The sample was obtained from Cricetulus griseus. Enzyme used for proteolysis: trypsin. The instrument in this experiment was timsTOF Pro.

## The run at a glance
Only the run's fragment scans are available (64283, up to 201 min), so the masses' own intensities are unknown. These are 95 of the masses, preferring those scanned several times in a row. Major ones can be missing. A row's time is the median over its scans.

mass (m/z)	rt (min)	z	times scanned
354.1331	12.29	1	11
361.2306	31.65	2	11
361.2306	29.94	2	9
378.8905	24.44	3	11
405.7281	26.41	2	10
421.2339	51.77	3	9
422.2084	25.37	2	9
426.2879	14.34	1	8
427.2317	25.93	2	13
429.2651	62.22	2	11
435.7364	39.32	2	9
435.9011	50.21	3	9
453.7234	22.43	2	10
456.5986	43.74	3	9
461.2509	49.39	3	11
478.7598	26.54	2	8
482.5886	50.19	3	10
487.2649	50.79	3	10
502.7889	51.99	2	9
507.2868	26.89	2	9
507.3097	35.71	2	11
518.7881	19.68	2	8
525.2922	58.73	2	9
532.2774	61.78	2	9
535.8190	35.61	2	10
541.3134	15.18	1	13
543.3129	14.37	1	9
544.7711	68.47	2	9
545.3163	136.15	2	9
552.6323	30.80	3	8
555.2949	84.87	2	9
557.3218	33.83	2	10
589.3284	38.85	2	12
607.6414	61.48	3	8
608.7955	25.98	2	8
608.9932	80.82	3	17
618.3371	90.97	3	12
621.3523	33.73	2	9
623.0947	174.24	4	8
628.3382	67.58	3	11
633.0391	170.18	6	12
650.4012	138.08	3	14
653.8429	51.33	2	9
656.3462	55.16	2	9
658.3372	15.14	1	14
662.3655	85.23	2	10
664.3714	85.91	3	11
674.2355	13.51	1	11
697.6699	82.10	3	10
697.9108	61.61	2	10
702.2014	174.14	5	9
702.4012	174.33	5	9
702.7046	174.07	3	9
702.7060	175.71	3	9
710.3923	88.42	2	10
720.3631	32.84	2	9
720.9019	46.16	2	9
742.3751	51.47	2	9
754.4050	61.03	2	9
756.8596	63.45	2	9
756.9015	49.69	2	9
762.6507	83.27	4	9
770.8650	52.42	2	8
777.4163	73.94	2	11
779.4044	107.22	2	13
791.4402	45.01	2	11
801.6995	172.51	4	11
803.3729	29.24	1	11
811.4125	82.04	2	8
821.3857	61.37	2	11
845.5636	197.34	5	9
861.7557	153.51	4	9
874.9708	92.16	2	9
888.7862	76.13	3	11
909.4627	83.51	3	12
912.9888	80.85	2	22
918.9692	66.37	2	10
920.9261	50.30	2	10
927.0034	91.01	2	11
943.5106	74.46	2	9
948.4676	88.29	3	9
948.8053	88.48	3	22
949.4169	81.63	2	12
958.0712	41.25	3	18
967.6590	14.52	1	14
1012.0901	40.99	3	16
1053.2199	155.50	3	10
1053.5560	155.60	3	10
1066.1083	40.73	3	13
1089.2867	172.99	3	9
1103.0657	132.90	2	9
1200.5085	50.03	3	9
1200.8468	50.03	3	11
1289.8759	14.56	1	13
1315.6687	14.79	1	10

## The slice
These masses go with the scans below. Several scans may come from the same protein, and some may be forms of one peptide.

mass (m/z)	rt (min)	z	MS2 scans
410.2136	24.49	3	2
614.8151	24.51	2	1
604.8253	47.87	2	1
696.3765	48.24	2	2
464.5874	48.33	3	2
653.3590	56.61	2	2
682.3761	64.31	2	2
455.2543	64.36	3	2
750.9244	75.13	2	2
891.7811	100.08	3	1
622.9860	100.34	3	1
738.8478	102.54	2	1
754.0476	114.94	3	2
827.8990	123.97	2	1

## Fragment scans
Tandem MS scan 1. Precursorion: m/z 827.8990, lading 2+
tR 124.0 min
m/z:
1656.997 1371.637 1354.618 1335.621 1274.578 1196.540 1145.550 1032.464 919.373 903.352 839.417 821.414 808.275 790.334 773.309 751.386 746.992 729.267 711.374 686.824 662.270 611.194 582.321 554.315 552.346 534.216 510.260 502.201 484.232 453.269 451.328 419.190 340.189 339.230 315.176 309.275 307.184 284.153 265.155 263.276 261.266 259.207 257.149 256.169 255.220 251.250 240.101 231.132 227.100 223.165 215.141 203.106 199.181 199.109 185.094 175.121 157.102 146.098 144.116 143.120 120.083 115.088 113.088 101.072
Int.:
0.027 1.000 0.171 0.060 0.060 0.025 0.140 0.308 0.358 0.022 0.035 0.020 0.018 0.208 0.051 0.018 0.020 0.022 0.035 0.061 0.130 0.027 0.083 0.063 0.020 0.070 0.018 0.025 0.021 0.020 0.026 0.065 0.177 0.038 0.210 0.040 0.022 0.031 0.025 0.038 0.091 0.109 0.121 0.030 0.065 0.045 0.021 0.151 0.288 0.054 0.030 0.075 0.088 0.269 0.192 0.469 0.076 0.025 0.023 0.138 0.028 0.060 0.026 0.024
Peptide candidates:
1. [+42.0106]-AAVPELLEQQDEDR	very high, 99%
From: Sorting nexin (Snx5, A0A8C2QHA9)
Explained peaks: imm. Q at 101.072, y1 at 175.121, b2 at 185.094, a3 at 256.169, internal PEL at 340.189, y3 at 419.190, internal PELL at 453.269, b5 at 510.260, y4 at 534.216, y5 at 662.270, y6-NH3 at 773.309, y6 at 790.334, y7 at 919.373, y8 at 1032.464, y9 at 1145.550, y10 at 1274.578, y11-NH3 at 1354.618, y11 at 1371.637

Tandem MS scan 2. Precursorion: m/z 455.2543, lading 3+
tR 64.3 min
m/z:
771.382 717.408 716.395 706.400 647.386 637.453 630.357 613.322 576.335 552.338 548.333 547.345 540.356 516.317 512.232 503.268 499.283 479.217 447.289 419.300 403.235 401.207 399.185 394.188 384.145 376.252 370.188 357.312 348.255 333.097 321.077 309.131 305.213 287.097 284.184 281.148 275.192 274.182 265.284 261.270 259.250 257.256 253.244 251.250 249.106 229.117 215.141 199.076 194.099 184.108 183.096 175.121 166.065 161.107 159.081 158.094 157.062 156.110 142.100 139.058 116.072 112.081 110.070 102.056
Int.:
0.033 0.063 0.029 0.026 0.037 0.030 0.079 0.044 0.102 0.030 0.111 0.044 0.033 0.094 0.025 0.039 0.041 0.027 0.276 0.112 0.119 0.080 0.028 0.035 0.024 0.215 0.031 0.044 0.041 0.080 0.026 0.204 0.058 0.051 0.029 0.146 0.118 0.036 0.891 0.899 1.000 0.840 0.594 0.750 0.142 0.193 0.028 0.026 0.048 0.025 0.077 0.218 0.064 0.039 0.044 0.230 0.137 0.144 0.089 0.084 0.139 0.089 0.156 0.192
Peptide candidates:
1. [+304.2071]-AAEASNLEVR	very high, 99%
From: Rho guanine nucleotide exchange factor 2 (Arhgef2, G3HGA3)
Explained peaks: imm. E at 102.056, y1-NH3 at 158.094, y1 at 175.121, y2 at 274.182, tag ion at 305.213, a1 at 348.255, b1 at 376.252, y3 at 403.235, a2 at 419.300, b2 at 447.289, y4-NH3 at 499.283, y4 at 516.317, a3 at 548.333, b3 at 576.335, y5-NH3 at 613.322, y5 at 630.357, b5-H2O at 716.395

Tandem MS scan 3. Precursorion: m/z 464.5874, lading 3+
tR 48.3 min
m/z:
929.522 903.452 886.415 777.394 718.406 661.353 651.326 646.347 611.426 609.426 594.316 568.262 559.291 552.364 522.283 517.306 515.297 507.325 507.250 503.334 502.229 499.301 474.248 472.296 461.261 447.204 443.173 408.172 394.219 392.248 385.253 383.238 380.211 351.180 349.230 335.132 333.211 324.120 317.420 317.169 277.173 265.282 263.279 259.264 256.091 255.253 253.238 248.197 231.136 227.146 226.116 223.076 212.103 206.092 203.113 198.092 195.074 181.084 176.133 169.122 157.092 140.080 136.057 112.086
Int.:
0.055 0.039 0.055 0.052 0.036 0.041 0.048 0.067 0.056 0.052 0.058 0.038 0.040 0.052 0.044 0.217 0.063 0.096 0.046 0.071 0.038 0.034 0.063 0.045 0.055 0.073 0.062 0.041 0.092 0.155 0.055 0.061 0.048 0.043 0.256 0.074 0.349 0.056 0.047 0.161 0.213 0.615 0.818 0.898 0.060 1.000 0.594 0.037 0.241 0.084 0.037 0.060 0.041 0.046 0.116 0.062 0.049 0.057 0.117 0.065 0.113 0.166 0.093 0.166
Peptide candidates:
1. [+304.2071]-SPQEETLQR	high, 90%
From: Rho guanine nucleotide exchange factor 2 (Arhgef2, G3HGA3)
Explained peaks: imm. R-NH3 at 112.086, b1 at 392.248, y4-H2O at 499.301, y4 at 517.306, y5 at 646.347, y7-NH3 at 886.415, y7 at 903.452

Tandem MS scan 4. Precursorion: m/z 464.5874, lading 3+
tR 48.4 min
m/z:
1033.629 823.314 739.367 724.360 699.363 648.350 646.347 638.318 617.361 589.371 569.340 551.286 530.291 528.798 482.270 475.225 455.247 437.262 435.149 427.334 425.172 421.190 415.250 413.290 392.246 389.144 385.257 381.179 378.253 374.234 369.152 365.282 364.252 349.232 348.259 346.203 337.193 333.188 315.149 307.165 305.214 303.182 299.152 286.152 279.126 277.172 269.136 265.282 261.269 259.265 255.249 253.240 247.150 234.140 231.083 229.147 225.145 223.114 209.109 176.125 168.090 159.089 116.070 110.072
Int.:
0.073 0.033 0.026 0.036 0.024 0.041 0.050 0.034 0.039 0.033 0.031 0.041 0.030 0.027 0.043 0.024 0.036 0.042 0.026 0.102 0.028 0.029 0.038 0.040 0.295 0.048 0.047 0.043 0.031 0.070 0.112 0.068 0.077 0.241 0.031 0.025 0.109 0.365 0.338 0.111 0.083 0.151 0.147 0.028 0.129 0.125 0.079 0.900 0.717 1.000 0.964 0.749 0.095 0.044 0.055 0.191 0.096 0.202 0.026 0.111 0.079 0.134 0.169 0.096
Peptide candidates:
1. [+304.2071]-SPQEETLQR	high, 90%
From: Rho guanine nucleotide exchange factor 2 (Arhgef2, G3HGA3)
Explained peaks: y2-NH3 at 286.152, y2 at 303.182, tag ion at 305.214, a1 at 364.252, b1 at 392.246, a3 at 589.371, b3 at 617.361, y5 at 646.347

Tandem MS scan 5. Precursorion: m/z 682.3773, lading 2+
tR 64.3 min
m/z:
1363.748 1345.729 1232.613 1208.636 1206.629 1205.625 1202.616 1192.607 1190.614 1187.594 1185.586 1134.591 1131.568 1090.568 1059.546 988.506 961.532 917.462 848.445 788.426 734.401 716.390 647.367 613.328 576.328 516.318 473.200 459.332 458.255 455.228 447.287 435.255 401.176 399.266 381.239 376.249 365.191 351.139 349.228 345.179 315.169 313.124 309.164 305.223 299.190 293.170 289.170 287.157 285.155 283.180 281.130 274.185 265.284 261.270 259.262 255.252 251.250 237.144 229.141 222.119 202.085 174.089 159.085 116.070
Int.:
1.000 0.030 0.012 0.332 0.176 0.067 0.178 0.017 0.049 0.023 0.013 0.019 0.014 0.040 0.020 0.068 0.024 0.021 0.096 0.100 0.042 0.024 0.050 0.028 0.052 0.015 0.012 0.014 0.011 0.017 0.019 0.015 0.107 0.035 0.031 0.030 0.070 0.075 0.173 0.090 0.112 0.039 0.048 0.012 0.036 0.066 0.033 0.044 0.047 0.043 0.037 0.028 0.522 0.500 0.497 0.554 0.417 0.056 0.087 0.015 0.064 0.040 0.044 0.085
Same neutral mass as scan 2, in a different charge state and at about the same time. Recurring here: that scan's b1, b2, b3, y2 and y4.
Peptide candidates:
1. [+304.2071]-AAEASNLEVR	high, 90%
From: Rho guanine nucleotide exchange factor 2 (Arhgef2, G3HGA3)
Explained peaks: y2 at 274.185, b1 at 376.249, b2 at 447.287, y4 at 516.318, b3 at 576.328, y5-NH3 at 613.328, b4 at 647.367, b5-H2O at 716.390, b5 at 734.401, y7 at 788.426, b6 at 848.445, y8 at 917.462, b7 at 961.532, y9 at 988.506, b8 at 1090.568, precursor at 1363.748

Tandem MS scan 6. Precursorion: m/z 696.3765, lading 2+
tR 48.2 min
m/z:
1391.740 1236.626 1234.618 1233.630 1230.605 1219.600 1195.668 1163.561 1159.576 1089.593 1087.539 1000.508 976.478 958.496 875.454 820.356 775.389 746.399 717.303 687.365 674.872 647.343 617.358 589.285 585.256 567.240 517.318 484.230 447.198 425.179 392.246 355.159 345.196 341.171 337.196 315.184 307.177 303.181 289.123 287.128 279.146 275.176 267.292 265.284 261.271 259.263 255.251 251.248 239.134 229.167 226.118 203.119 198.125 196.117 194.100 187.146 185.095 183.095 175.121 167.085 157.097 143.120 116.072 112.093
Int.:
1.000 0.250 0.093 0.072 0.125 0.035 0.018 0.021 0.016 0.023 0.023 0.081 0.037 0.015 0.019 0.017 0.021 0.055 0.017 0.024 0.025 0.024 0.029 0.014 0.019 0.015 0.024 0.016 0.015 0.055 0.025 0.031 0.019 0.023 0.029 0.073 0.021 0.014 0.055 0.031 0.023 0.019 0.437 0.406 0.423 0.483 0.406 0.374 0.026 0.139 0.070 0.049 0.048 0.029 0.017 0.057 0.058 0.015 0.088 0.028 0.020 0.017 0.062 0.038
Same neutral mass as scan 4, in a different charge state and at about the same time. Recurring here: scan 4's b1, b3 and y2.
Peptide candidates:
1. [+304.2071]-SPQEETLQR	high, 90%
From: Rho guanine nucleotide exchange factor 2 (Arhgef2, G3HGA3)
Explained peaks: y1 at 175.121, y2 at 303.181, b1 at 392.246, y4 at 517.318, b3 at 617.358, precursor-H2O^2+ at 687.365, b4 at 746.399, y6 at 775.389, b5 at 875.454, b6-H2O at 958.496, b6 at 976.478, y8 at 1000.508, b7 at 1089.593, precursor at 1391.740

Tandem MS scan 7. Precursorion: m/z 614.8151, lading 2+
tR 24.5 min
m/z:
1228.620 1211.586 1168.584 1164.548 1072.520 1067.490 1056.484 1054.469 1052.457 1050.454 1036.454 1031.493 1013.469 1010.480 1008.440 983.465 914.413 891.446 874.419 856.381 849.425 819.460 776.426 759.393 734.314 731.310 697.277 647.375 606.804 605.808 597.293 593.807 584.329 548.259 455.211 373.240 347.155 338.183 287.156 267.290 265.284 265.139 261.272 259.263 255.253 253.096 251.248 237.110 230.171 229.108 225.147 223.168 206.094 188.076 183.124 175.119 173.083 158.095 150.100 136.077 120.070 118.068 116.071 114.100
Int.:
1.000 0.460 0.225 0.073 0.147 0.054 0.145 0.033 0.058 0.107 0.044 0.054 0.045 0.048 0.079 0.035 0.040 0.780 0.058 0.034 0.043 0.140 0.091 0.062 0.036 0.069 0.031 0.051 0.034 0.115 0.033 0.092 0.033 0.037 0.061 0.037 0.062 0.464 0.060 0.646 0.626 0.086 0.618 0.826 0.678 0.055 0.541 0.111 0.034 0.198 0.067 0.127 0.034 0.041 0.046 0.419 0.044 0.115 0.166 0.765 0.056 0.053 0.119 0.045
Peptide candidates:
1. [+304.2071]-ARDEDYR	high, 95%
From: vitamin-K-epoxide reductase (warfarin-sensitive) (VKORC1, G3I7D1)
Explained peaks: imm. Y at 136.077, y1-NH3 at 158.095, y1 at 175.119, y2 at 338.183, precursor-H2O^2+ at 605.808, b3 at 647.375, y5 at 697.277, b4-NH3 at 759.393, b4 at 776.426, b5-NH3 at 874.419, b5 at 891.446, precursor at 1228.620

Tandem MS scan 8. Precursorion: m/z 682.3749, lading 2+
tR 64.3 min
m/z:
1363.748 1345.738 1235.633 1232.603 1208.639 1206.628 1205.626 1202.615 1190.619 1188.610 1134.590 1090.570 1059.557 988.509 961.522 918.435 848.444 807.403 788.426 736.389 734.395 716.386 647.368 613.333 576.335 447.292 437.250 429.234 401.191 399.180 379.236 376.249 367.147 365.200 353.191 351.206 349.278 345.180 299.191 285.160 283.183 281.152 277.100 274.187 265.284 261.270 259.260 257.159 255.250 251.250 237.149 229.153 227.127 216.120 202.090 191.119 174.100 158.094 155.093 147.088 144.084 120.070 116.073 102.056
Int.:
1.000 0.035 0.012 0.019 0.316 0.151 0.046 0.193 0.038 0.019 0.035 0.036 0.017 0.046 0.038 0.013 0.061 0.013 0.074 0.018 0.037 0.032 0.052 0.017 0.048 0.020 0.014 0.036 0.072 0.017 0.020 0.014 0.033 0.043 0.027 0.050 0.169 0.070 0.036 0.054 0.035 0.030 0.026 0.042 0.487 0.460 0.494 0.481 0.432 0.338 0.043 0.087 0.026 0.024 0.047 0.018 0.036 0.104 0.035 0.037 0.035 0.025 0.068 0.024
Same precursor as scan 5 and at about the same time. The peaks in common include that scan's b4, b5, b6, b7, b8, y2, y7 and y9.
Peptide candidates:
1. [+304.2071]-AAEASNLEVR	very high, 99%
From: Rho guanine nucleotide exchange factor 2 (Arhgef2, G3HGA3)
Explained peaks: imm. E at 102.056, y1-NH3 at 158.094, y2-NH3 at 257.159, y2 at 274.187, b1 at 376.249, b2 at 447.292, b3 at 576.335, y5-NH3 at 613.333, b4 at 647.368, b5-H2O at 716.386, b5 at 734.395, y7 at 788.426, b6 at 848.444, b7 at 961.522, y9 at 988.509, b8 at 1090.570, precursor at 1363.748

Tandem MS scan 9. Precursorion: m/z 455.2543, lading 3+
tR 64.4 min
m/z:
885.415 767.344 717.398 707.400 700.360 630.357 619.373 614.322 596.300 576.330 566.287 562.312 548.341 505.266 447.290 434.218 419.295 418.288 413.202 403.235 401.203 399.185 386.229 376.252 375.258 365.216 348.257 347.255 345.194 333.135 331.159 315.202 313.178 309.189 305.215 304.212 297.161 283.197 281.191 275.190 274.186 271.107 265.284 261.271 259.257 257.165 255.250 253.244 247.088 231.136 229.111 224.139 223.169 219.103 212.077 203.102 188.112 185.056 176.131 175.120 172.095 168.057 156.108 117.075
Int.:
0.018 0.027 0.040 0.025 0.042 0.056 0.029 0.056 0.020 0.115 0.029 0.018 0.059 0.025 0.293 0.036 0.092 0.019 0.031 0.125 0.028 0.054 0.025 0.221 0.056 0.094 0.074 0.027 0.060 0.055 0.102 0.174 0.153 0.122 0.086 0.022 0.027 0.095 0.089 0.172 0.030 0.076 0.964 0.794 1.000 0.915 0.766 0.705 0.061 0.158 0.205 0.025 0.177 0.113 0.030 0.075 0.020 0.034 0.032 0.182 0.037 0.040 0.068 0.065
Same precursor as scan 2 and at about the same time. Recurring here: scan 2's b1, b2, b3, y1, y2, y3 and y5.
Peptide candidates:
1. [+304.2071]-AAEASNLEVR	very high, 99%
From: Rho guanine nucleotide exchange factor 2 (Arhgef2, G3HGA3)
Explained peaks: y1 at 175.120, y2-NH3 at 257.165, y2 at 274.186, tag ion at 305.215, a1 at 348.257, b1 at 376.252, y3 at 403.235, a2 at 419.295, b2 at 447.290, a3 at 548.341, b3 at 576.330, y5 at 630.357, y6-NH3 at 700.360, y6 at 717.398

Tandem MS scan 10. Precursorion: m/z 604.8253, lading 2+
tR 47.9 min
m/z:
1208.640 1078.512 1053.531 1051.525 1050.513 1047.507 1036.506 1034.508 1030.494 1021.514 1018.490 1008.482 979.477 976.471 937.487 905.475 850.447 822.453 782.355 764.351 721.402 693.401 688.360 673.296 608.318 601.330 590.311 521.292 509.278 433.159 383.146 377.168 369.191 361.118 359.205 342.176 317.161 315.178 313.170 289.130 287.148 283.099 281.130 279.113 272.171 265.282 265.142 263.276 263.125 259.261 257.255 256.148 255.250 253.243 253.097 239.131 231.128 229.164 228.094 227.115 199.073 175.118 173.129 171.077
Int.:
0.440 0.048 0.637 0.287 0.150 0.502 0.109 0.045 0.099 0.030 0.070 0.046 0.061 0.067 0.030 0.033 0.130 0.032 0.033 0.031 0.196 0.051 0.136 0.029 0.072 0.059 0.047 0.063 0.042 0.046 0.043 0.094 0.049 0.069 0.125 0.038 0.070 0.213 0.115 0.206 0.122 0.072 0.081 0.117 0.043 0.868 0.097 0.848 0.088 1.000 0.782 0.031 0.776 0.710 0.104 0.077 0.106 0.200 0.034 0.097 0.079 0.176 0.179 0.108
Peptide candidates:
1. [+304.2071]-SESLESPR	high, 90%
From: Rho guanine nucleotide exchange factor 2 (Arhgef2, G3HGA3)
Explained peaks: y1 at 175.118, y2 at 272.171, y3-NH3 at 342.176, y3 at 359.205, b2 at 521.292, b3-H2O at 590.311, y5 at 601.330, b3 at 608.318, y6 at 688.360, b4 at 721.402, a5 at 822.453, b5 at 850.447, b6 at 937.487, precursor at 1208.640

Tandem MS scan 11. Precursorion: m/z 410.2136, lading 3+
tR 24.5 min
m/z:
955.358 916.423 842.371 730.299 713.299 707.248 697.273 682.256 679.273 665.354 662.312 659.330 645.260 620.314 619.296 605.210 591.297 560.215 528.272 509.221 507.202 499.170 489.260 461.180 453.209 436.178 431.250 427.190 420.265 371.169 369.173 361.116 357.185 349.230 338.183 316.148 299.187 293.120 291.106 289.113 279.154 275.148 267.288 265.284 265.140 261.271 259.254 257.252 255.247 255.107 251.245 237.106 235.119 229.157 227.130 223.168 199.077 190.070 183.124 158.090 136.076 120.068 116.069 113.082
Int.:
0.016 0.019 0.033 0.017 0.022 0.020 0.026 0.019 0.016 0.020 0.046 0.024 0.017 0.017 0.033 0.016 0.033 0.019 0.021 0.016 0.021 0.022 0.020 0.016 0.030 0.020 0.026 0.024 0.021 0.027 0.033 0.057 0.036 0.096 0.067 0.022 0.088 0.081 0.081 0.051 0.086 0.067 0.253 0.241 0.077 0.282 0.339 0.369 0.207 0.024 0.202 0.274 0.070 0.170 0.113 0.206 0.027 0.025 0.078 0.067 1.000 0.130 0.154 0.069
Peptide candidates:
1. [+304.2071]-ARDEDYR	high, 90%
From: vitamin-K-epoxide reductase (warfarin-sensitive) (VKORC1, G3I7D1)
Explained peaks: imm. Y at 136.076, y1-NH3 at 158.090, y2 at 338.183, y6^2+ at 427.190, y3-NH3 at 436.178, y3 at 453.209, y5-H2O at 679.273, y5 at 697.273

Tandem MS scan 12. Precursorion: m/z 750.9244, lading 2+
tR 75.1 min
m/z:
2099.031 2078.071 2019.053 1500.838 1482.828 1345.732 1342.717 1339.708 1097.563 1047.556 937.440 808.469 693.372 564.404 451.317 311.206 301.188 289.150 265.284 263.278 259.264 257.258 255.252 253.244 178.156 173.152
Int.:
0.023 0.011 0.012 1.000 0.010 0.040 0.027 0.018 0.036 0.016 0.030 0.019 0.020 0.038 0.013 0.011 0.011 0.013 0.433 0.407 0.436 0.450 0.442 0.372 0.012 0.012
Peptide candidates:
1. [+304.2071]-VSSDEDLK[+304.2071]	high, 90%
From: Sorting nexin (Snx5, A0A8C2QHA9)
Explained peaks: y1 at 451.317, y2 at 564.404, b4 at 693.372, y4 at 808.469, b6 at 937.440, y7 at 1097.563, precursor at 1500.838

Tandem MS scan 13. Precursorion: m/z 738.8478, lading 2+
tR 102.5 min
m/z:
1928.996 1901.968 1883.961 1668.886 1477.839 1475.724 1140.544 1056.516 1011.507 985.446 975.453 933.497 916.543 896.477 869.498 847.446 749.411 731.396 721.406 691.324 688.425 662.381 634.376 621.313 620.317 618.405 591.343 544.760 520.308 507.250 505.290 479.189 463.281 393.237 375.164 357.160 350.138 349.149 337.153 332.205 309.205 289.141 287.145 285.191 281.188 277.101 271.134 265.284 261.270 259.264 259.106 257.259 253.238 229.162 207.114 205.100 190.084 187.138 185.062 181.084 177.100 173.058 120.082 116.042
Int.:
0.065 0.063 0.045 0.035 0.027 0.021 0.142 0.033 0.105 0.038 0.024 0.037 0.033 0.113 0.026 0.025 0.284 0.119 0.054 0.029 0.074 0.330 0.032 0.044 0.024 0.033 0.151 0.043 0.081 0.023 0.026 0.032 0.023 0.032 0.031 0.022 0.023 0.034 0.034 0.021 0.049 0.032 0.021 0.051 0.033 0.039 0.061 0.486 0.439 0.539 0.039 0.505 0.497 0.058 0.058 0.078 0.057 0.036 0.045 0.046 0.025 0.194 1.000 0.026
Peptide candidates:
1. [+304.2071]-GTGAASFDEFGN	very high, 99%
From: Transcription initiation factor IIB (H671_1g3262, A0A061IKM0)
Explained peaks: imm. F at 120.082, y2-NH3 at 173.058, y2 at 190.084, y3 at 337.153, internal SFD at 350.138, b2 at 463.281, b3 at 520.308, b4 at 591.343, b5 at 662.381, b6-H2O at 731.396, b6 at 749.411, b7 at 896.477, b8 at 1011.507, b9 at 1140.544

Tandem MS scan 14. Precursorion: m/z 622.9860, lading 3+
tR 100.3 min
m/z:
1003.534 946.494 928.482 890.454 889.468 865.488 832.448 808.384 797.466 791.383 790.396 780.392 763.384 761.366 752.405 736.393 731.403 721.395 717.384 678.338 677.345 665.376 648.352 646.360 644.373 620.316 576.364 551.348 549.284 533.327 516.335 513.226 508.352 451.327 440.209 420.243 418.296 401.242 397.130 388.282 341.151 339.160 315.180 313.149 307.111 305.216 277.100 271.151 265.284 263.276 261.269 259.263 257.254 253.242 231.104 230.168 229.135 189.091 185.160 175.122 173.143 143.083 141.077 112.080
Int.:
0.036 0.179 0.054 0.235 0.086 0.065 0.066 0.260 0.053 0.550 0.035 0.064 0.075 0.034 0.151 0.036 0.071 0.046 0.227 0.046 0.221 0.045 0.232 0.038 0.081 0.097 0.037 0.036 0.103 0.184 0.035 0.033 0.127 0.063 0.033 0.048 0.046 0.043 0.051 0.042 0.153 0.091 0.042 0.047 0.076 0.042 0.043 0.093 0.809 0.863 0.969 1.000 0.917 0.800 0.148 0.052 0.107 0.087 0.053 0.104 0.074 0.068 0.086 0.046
Peptide candidates:
1. [+304.2071]-LDDC[+57.0215]LGGTSEVIQR	high, 90%
From: Paired amphipathic helix protein Sin3b (Sin3b, A0A8C2ML12)
Explained peaks: y1 at 175.122, tag ion at 305.216, b1 at 418.296, b2 at 533.327, y5 at 644.373, b3 at 648.352, y6 at 731.403, a4 at 780.392, b4 at 808.384, y7 at 832.448, y8 at 889.468, y9-H2O at 928.482, y9 at 946.494
Looks chimeric with: [+304.2071]-DEAGNVLLEDGK[+304.2071]/3 at m/z 623.35, with b2 at 549.284, b3 at 620.316, b4 at 677.345, y4 at 752.405, b5 at 791.383, b6 at 890.454, b7 at 1003.534

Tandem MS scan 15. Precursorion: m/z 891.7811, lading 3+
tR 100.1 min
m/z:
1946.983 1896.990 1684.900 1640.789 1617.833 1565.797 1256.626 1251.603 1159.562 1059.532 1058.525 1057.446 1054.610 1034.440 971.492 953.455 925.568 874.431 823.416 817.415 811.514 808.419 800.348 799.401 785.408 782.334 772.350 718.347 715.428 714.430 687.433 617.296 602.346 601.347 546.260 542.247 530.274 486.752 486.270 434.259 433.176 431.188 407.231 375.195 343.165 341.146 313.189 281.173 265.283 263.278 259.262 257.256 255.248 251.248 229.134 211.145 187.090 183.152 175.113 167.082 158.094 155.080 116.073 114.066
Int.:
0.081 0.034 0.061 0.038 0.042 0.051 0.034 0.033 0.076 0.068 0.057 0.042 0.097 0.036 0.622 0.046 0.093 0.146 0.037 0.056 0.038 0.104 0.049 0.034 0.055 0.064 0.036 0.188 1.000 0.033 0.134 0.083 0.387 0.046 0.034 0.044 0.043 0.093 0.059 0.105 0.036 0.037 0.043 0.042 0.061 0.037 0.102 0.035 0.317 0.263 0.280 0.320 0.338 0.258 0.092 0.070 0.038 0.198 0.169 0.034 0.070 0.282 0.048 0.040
Peptide candidates:
1. [+304.2071]-EPALPLESDSGNTSPGVTANGEAR	very high, 99%
From: Rho guanine nucleotide exchange factor 2 (Arhgef2, G3HGA3)
Explained peaks: internal PG at 155.080, y1-NH3 at 158.094, internal LP at 211.145, y2-NH3 at 229.134, y3 at 375.195, b1 at 434.259, internal PLESD at 542.247, y5 at 546.260, b3 at 602.346, y6 at 617.296, a4 at 687.433, b4 at 715.428, y7 at 718.347, y8-H2O at 799.401, y8 at 817.415, y9 at 874.431, b6 at 925.568, y10 at 971.492, b7 at 1054.610, y11 at 1058.525, y11 13C at 1059.532, y12 at 1159.562

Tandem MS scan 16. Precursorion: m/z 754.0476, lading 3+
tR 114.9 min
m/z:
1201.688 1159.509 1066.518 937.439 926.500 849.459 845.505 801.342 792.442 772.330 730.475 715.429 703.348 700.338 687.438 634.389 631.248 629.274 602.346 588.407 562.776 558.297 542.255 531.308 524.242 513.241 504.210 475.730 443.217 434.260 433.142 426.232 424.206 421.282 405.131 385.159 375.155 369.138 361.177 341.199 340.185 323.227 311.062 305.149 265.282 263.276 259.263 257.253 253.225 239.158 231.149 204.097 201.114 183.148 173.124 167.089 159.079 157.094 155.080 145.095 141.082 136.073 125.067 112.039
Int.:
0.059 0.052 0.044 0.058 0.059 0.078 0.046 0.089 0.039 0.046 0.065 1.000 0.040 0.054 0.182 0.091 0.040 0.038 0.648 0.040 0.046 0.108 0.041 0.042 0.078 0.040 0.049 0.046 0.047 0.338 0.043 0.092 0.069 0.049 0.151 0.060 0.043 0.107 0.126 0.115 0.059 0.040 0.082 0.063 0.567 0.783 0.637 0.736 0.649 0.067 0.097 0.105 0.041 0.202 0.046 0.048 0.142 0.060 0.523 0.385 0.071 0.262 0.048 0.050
Relative to scan 15, this peptide measures about 413.20 Da lighter. Shared peaks include that scan's b1, b3 and b4. Moved by the same mass: scan 15's y6 to 204.097 (y2 here), y7 to 305.149 (y3 here), y10 to 558.297 (y6 here).
Peptide candidates:
1. [+304.2071]-EPALPLESDSGNTSPGVTAN	low, 50%
From: Rho guanine nucleotide exchange factor 2 (Arhgef2, G3HGA3), if the peptide is right
Explained peaks: y2 at 204.097, y3 at 305.149, internal PLE at 340.185, internal PGVTA at 426.232, b1 at 434.260, y5-H2O at 443.217, b2 at 531.308, y6 at 558.297, b3 at 602.346, internal PLESDS at 629.274, a4 at 687.438, b4 at 715.429

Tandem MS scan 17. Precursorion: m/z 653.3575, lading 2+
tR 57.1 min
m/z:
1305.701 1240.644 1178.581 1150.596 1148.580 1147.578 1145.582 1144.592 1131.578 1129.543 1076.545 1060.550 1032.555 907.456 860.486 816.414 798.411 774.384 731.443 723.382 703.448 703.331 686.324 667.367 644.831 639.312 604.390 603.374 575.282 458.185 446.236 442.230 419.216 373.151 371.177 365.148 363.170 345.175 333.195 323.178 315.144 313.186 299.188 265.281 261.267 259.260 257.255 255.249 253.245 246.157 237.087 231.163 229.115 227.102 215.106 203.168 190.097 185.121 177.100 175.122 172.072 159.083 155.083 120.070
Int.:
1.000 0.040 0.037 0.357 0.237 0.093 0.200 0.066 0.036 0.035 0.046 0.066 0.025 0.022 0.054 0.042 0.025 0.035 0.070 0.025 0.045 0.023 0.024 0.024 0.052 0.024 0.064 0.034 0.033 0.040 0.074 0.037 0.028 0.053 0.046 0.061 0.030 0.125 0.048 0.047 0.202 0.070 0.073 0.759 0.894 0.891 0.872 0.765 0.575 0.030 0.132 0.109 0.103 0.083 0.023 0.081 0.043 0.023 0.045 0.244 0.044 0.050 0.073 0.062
Peptide candidates:
1. [+304.2071]-NALQEAEAR	high, 90%
From: Histone-lysine N-methyltransferase NSD2 (Nsd2, A0A8C2QEJ5)
Explained peaks: y1 at 175.122, y4-NH3^2+ at 215.106, y2 at 246.157, y4 at 446.236, y5 at 575.282, b3 at 603.374, y6-NH3 at 686.324, y6 at 703.331, b4 at 731.443, y7-H2O at 798.411, y7 at 816.414, b5 at 860.486, b7 at 1060.550, b8 at 1131.578, precursor at 1305.701

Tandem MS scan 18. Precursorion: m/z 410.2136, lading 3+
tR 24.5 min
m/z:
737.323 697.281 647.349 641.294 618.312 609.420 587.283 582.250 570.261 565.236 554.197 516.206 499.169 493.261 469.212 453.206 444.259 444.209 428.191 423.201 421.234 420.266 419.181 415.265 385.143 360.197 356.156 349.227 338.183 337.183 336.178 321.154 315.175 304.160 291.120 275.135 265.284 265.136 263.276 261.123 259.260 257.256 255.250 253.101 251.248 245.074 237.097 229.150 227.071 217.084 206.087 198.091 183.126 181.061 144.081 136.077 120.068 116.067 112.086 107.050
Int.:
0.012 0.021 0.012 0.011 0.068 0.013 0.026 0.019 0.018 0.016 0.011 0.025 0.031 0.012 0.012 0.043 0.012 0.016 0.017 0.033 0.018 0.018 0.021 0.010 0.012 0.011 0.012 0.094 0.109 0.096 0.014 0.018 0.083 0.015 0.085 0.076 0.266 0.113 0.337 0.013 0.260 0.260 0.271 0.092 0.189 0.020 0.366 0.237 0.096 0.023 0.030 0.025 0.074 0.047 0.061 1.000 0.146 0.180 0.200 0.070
Same precursor as scan 11 and at about the same time. Shared peaks include scan 11's y2, y3 and y5.
Peptide candidates:
1. [+304.2071]-ARDEDYR	high, 95%
From: vitamin-K-epoxide reductase (warfarin-sensitive) (VKORC1, G3I7D1)
Explained peaks: imm. R-NH3 at 112.086, imm. Y at 136.077, y2-NH3 at 321.154, y2 at 338.183, y3 at 453.206, internal RDED at 516.206, y4-NH3 at 565.236, y4 at 582.250, y5 at 697.281

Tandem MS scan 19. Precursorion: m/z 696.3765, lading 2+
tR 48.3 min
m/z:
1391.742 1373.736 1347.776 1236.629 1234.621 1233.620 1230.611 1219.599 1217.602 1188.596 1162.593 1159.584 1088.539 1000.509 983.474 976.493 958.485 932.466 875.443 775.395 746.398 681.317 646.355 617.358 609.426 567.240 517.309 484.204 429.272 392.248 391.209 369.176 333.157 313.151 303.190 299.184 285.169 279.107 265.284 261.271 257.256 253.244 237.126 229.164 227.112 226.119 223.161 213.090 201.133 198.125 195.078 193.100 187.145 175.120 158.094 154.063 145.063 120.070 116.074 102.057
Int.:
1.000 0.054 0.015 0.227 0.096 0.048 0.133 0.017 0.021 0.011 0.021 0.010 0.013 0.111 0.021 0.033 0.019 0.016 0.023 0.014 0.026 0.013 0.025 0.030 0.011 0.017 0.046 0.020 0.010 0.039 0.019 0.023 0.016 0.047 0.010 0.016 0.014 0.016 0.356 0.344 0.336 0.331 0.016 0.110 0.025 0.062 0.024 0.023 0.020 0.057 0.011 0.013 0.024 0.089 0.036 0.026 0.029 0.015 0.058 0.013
The same precursor as scan 6 and at about the same time. Recurring here: that scan's b3, b4, b5, b6, y1, y4, y6 and y8.
Peptide candidates:
1. [+304.2071]-SPQEETLQR	high, 90%
From: Rho guanine nucleotide exchange factor 2 (Arhgef2, G3HGA3)
Explained peaks: y1-NH3 at 158.094, y1 at 175.120, y2-H2O at 285.169, b1 at 392.248, y4 at 517.309, b3 at 617.358, y5 at 646.355, b4 at 746.398, y6 at 775.395, b5 at 875.443, b6-H2O at 958.485, b6 at 976.493, y8-NH3 at 983.474, y8 at 1000.509, precursor at 1391.742

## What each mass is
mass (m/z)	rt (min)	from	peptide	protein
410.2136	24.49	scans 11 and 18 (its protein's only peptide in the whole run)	[+304.2071]-ARDEDYR	VKORC1 (rests on one peptide)
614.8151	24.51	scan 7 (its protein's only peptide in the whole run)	[+304.2071]-ARDEDYR	VKORC1 (rests on one peptide)
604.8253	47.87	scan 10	[+304.2071]-SESLESPR	Arhgef2
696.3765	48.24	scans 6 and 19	[+304.2071]-SPQEETLQR	Arhgef2
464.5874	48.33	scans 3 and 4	[+304.2071]-SPQEETLQR	Arhgef2
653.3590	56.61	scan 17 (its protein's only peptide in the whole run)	[+304.2071]-NALQEAEAR	Nsd2 (rests on one peptide)
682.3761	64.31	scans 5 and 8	[+304.2071]-AAEASNLEVR	Arhgef2
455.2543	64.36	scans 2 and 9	[+304.2071]-AAEASNLEVR	Arhgef2
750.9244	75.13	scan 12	[+304.2071]-VSSDEDLK[+304.2071]	Snx5
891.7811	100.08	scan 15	[+304.2071]-EPALPLESDSGNTSPGVTANGEAR	Arhgef2
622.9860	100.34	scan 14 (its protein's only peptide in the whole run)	[+304.2071]-LDDC[+57.0215]LGGTSEVIQR	Sin3b (rests on one peptide)
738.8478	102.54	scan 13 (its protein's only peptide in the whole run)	[+304.2071]-GTGAASFDEFGN	Transcription initiation factor IIB (A0A061IKM0) (rests on one peptide)
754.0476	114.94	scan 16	[+304.2071]-EPALPLESDSGNTSPGVTAN (uncertain)	Arhgef2, if the peptide is right
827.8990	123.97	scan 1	[+42.0106]-AAVPELLEQQDEDR	Snx5

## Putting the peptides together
- Scans 1 and 12: 2 peptides of Sorting nexin (Snx5, A0A8C2QHA9). These scans cover residues 2-15 and 283-290 of its 404 residues.
- Scans 2, 3, 4, 5, 6, 8, 9, 10, 15 and 19: 4 peptides of Rho guanine nucleotide exchange factor 2 (Arhgef2, G3HGA3). These scans cover residues 689-696, 728-751, 778-786 and 874-883 of its 1031 residues. Scan 16 may belong here too.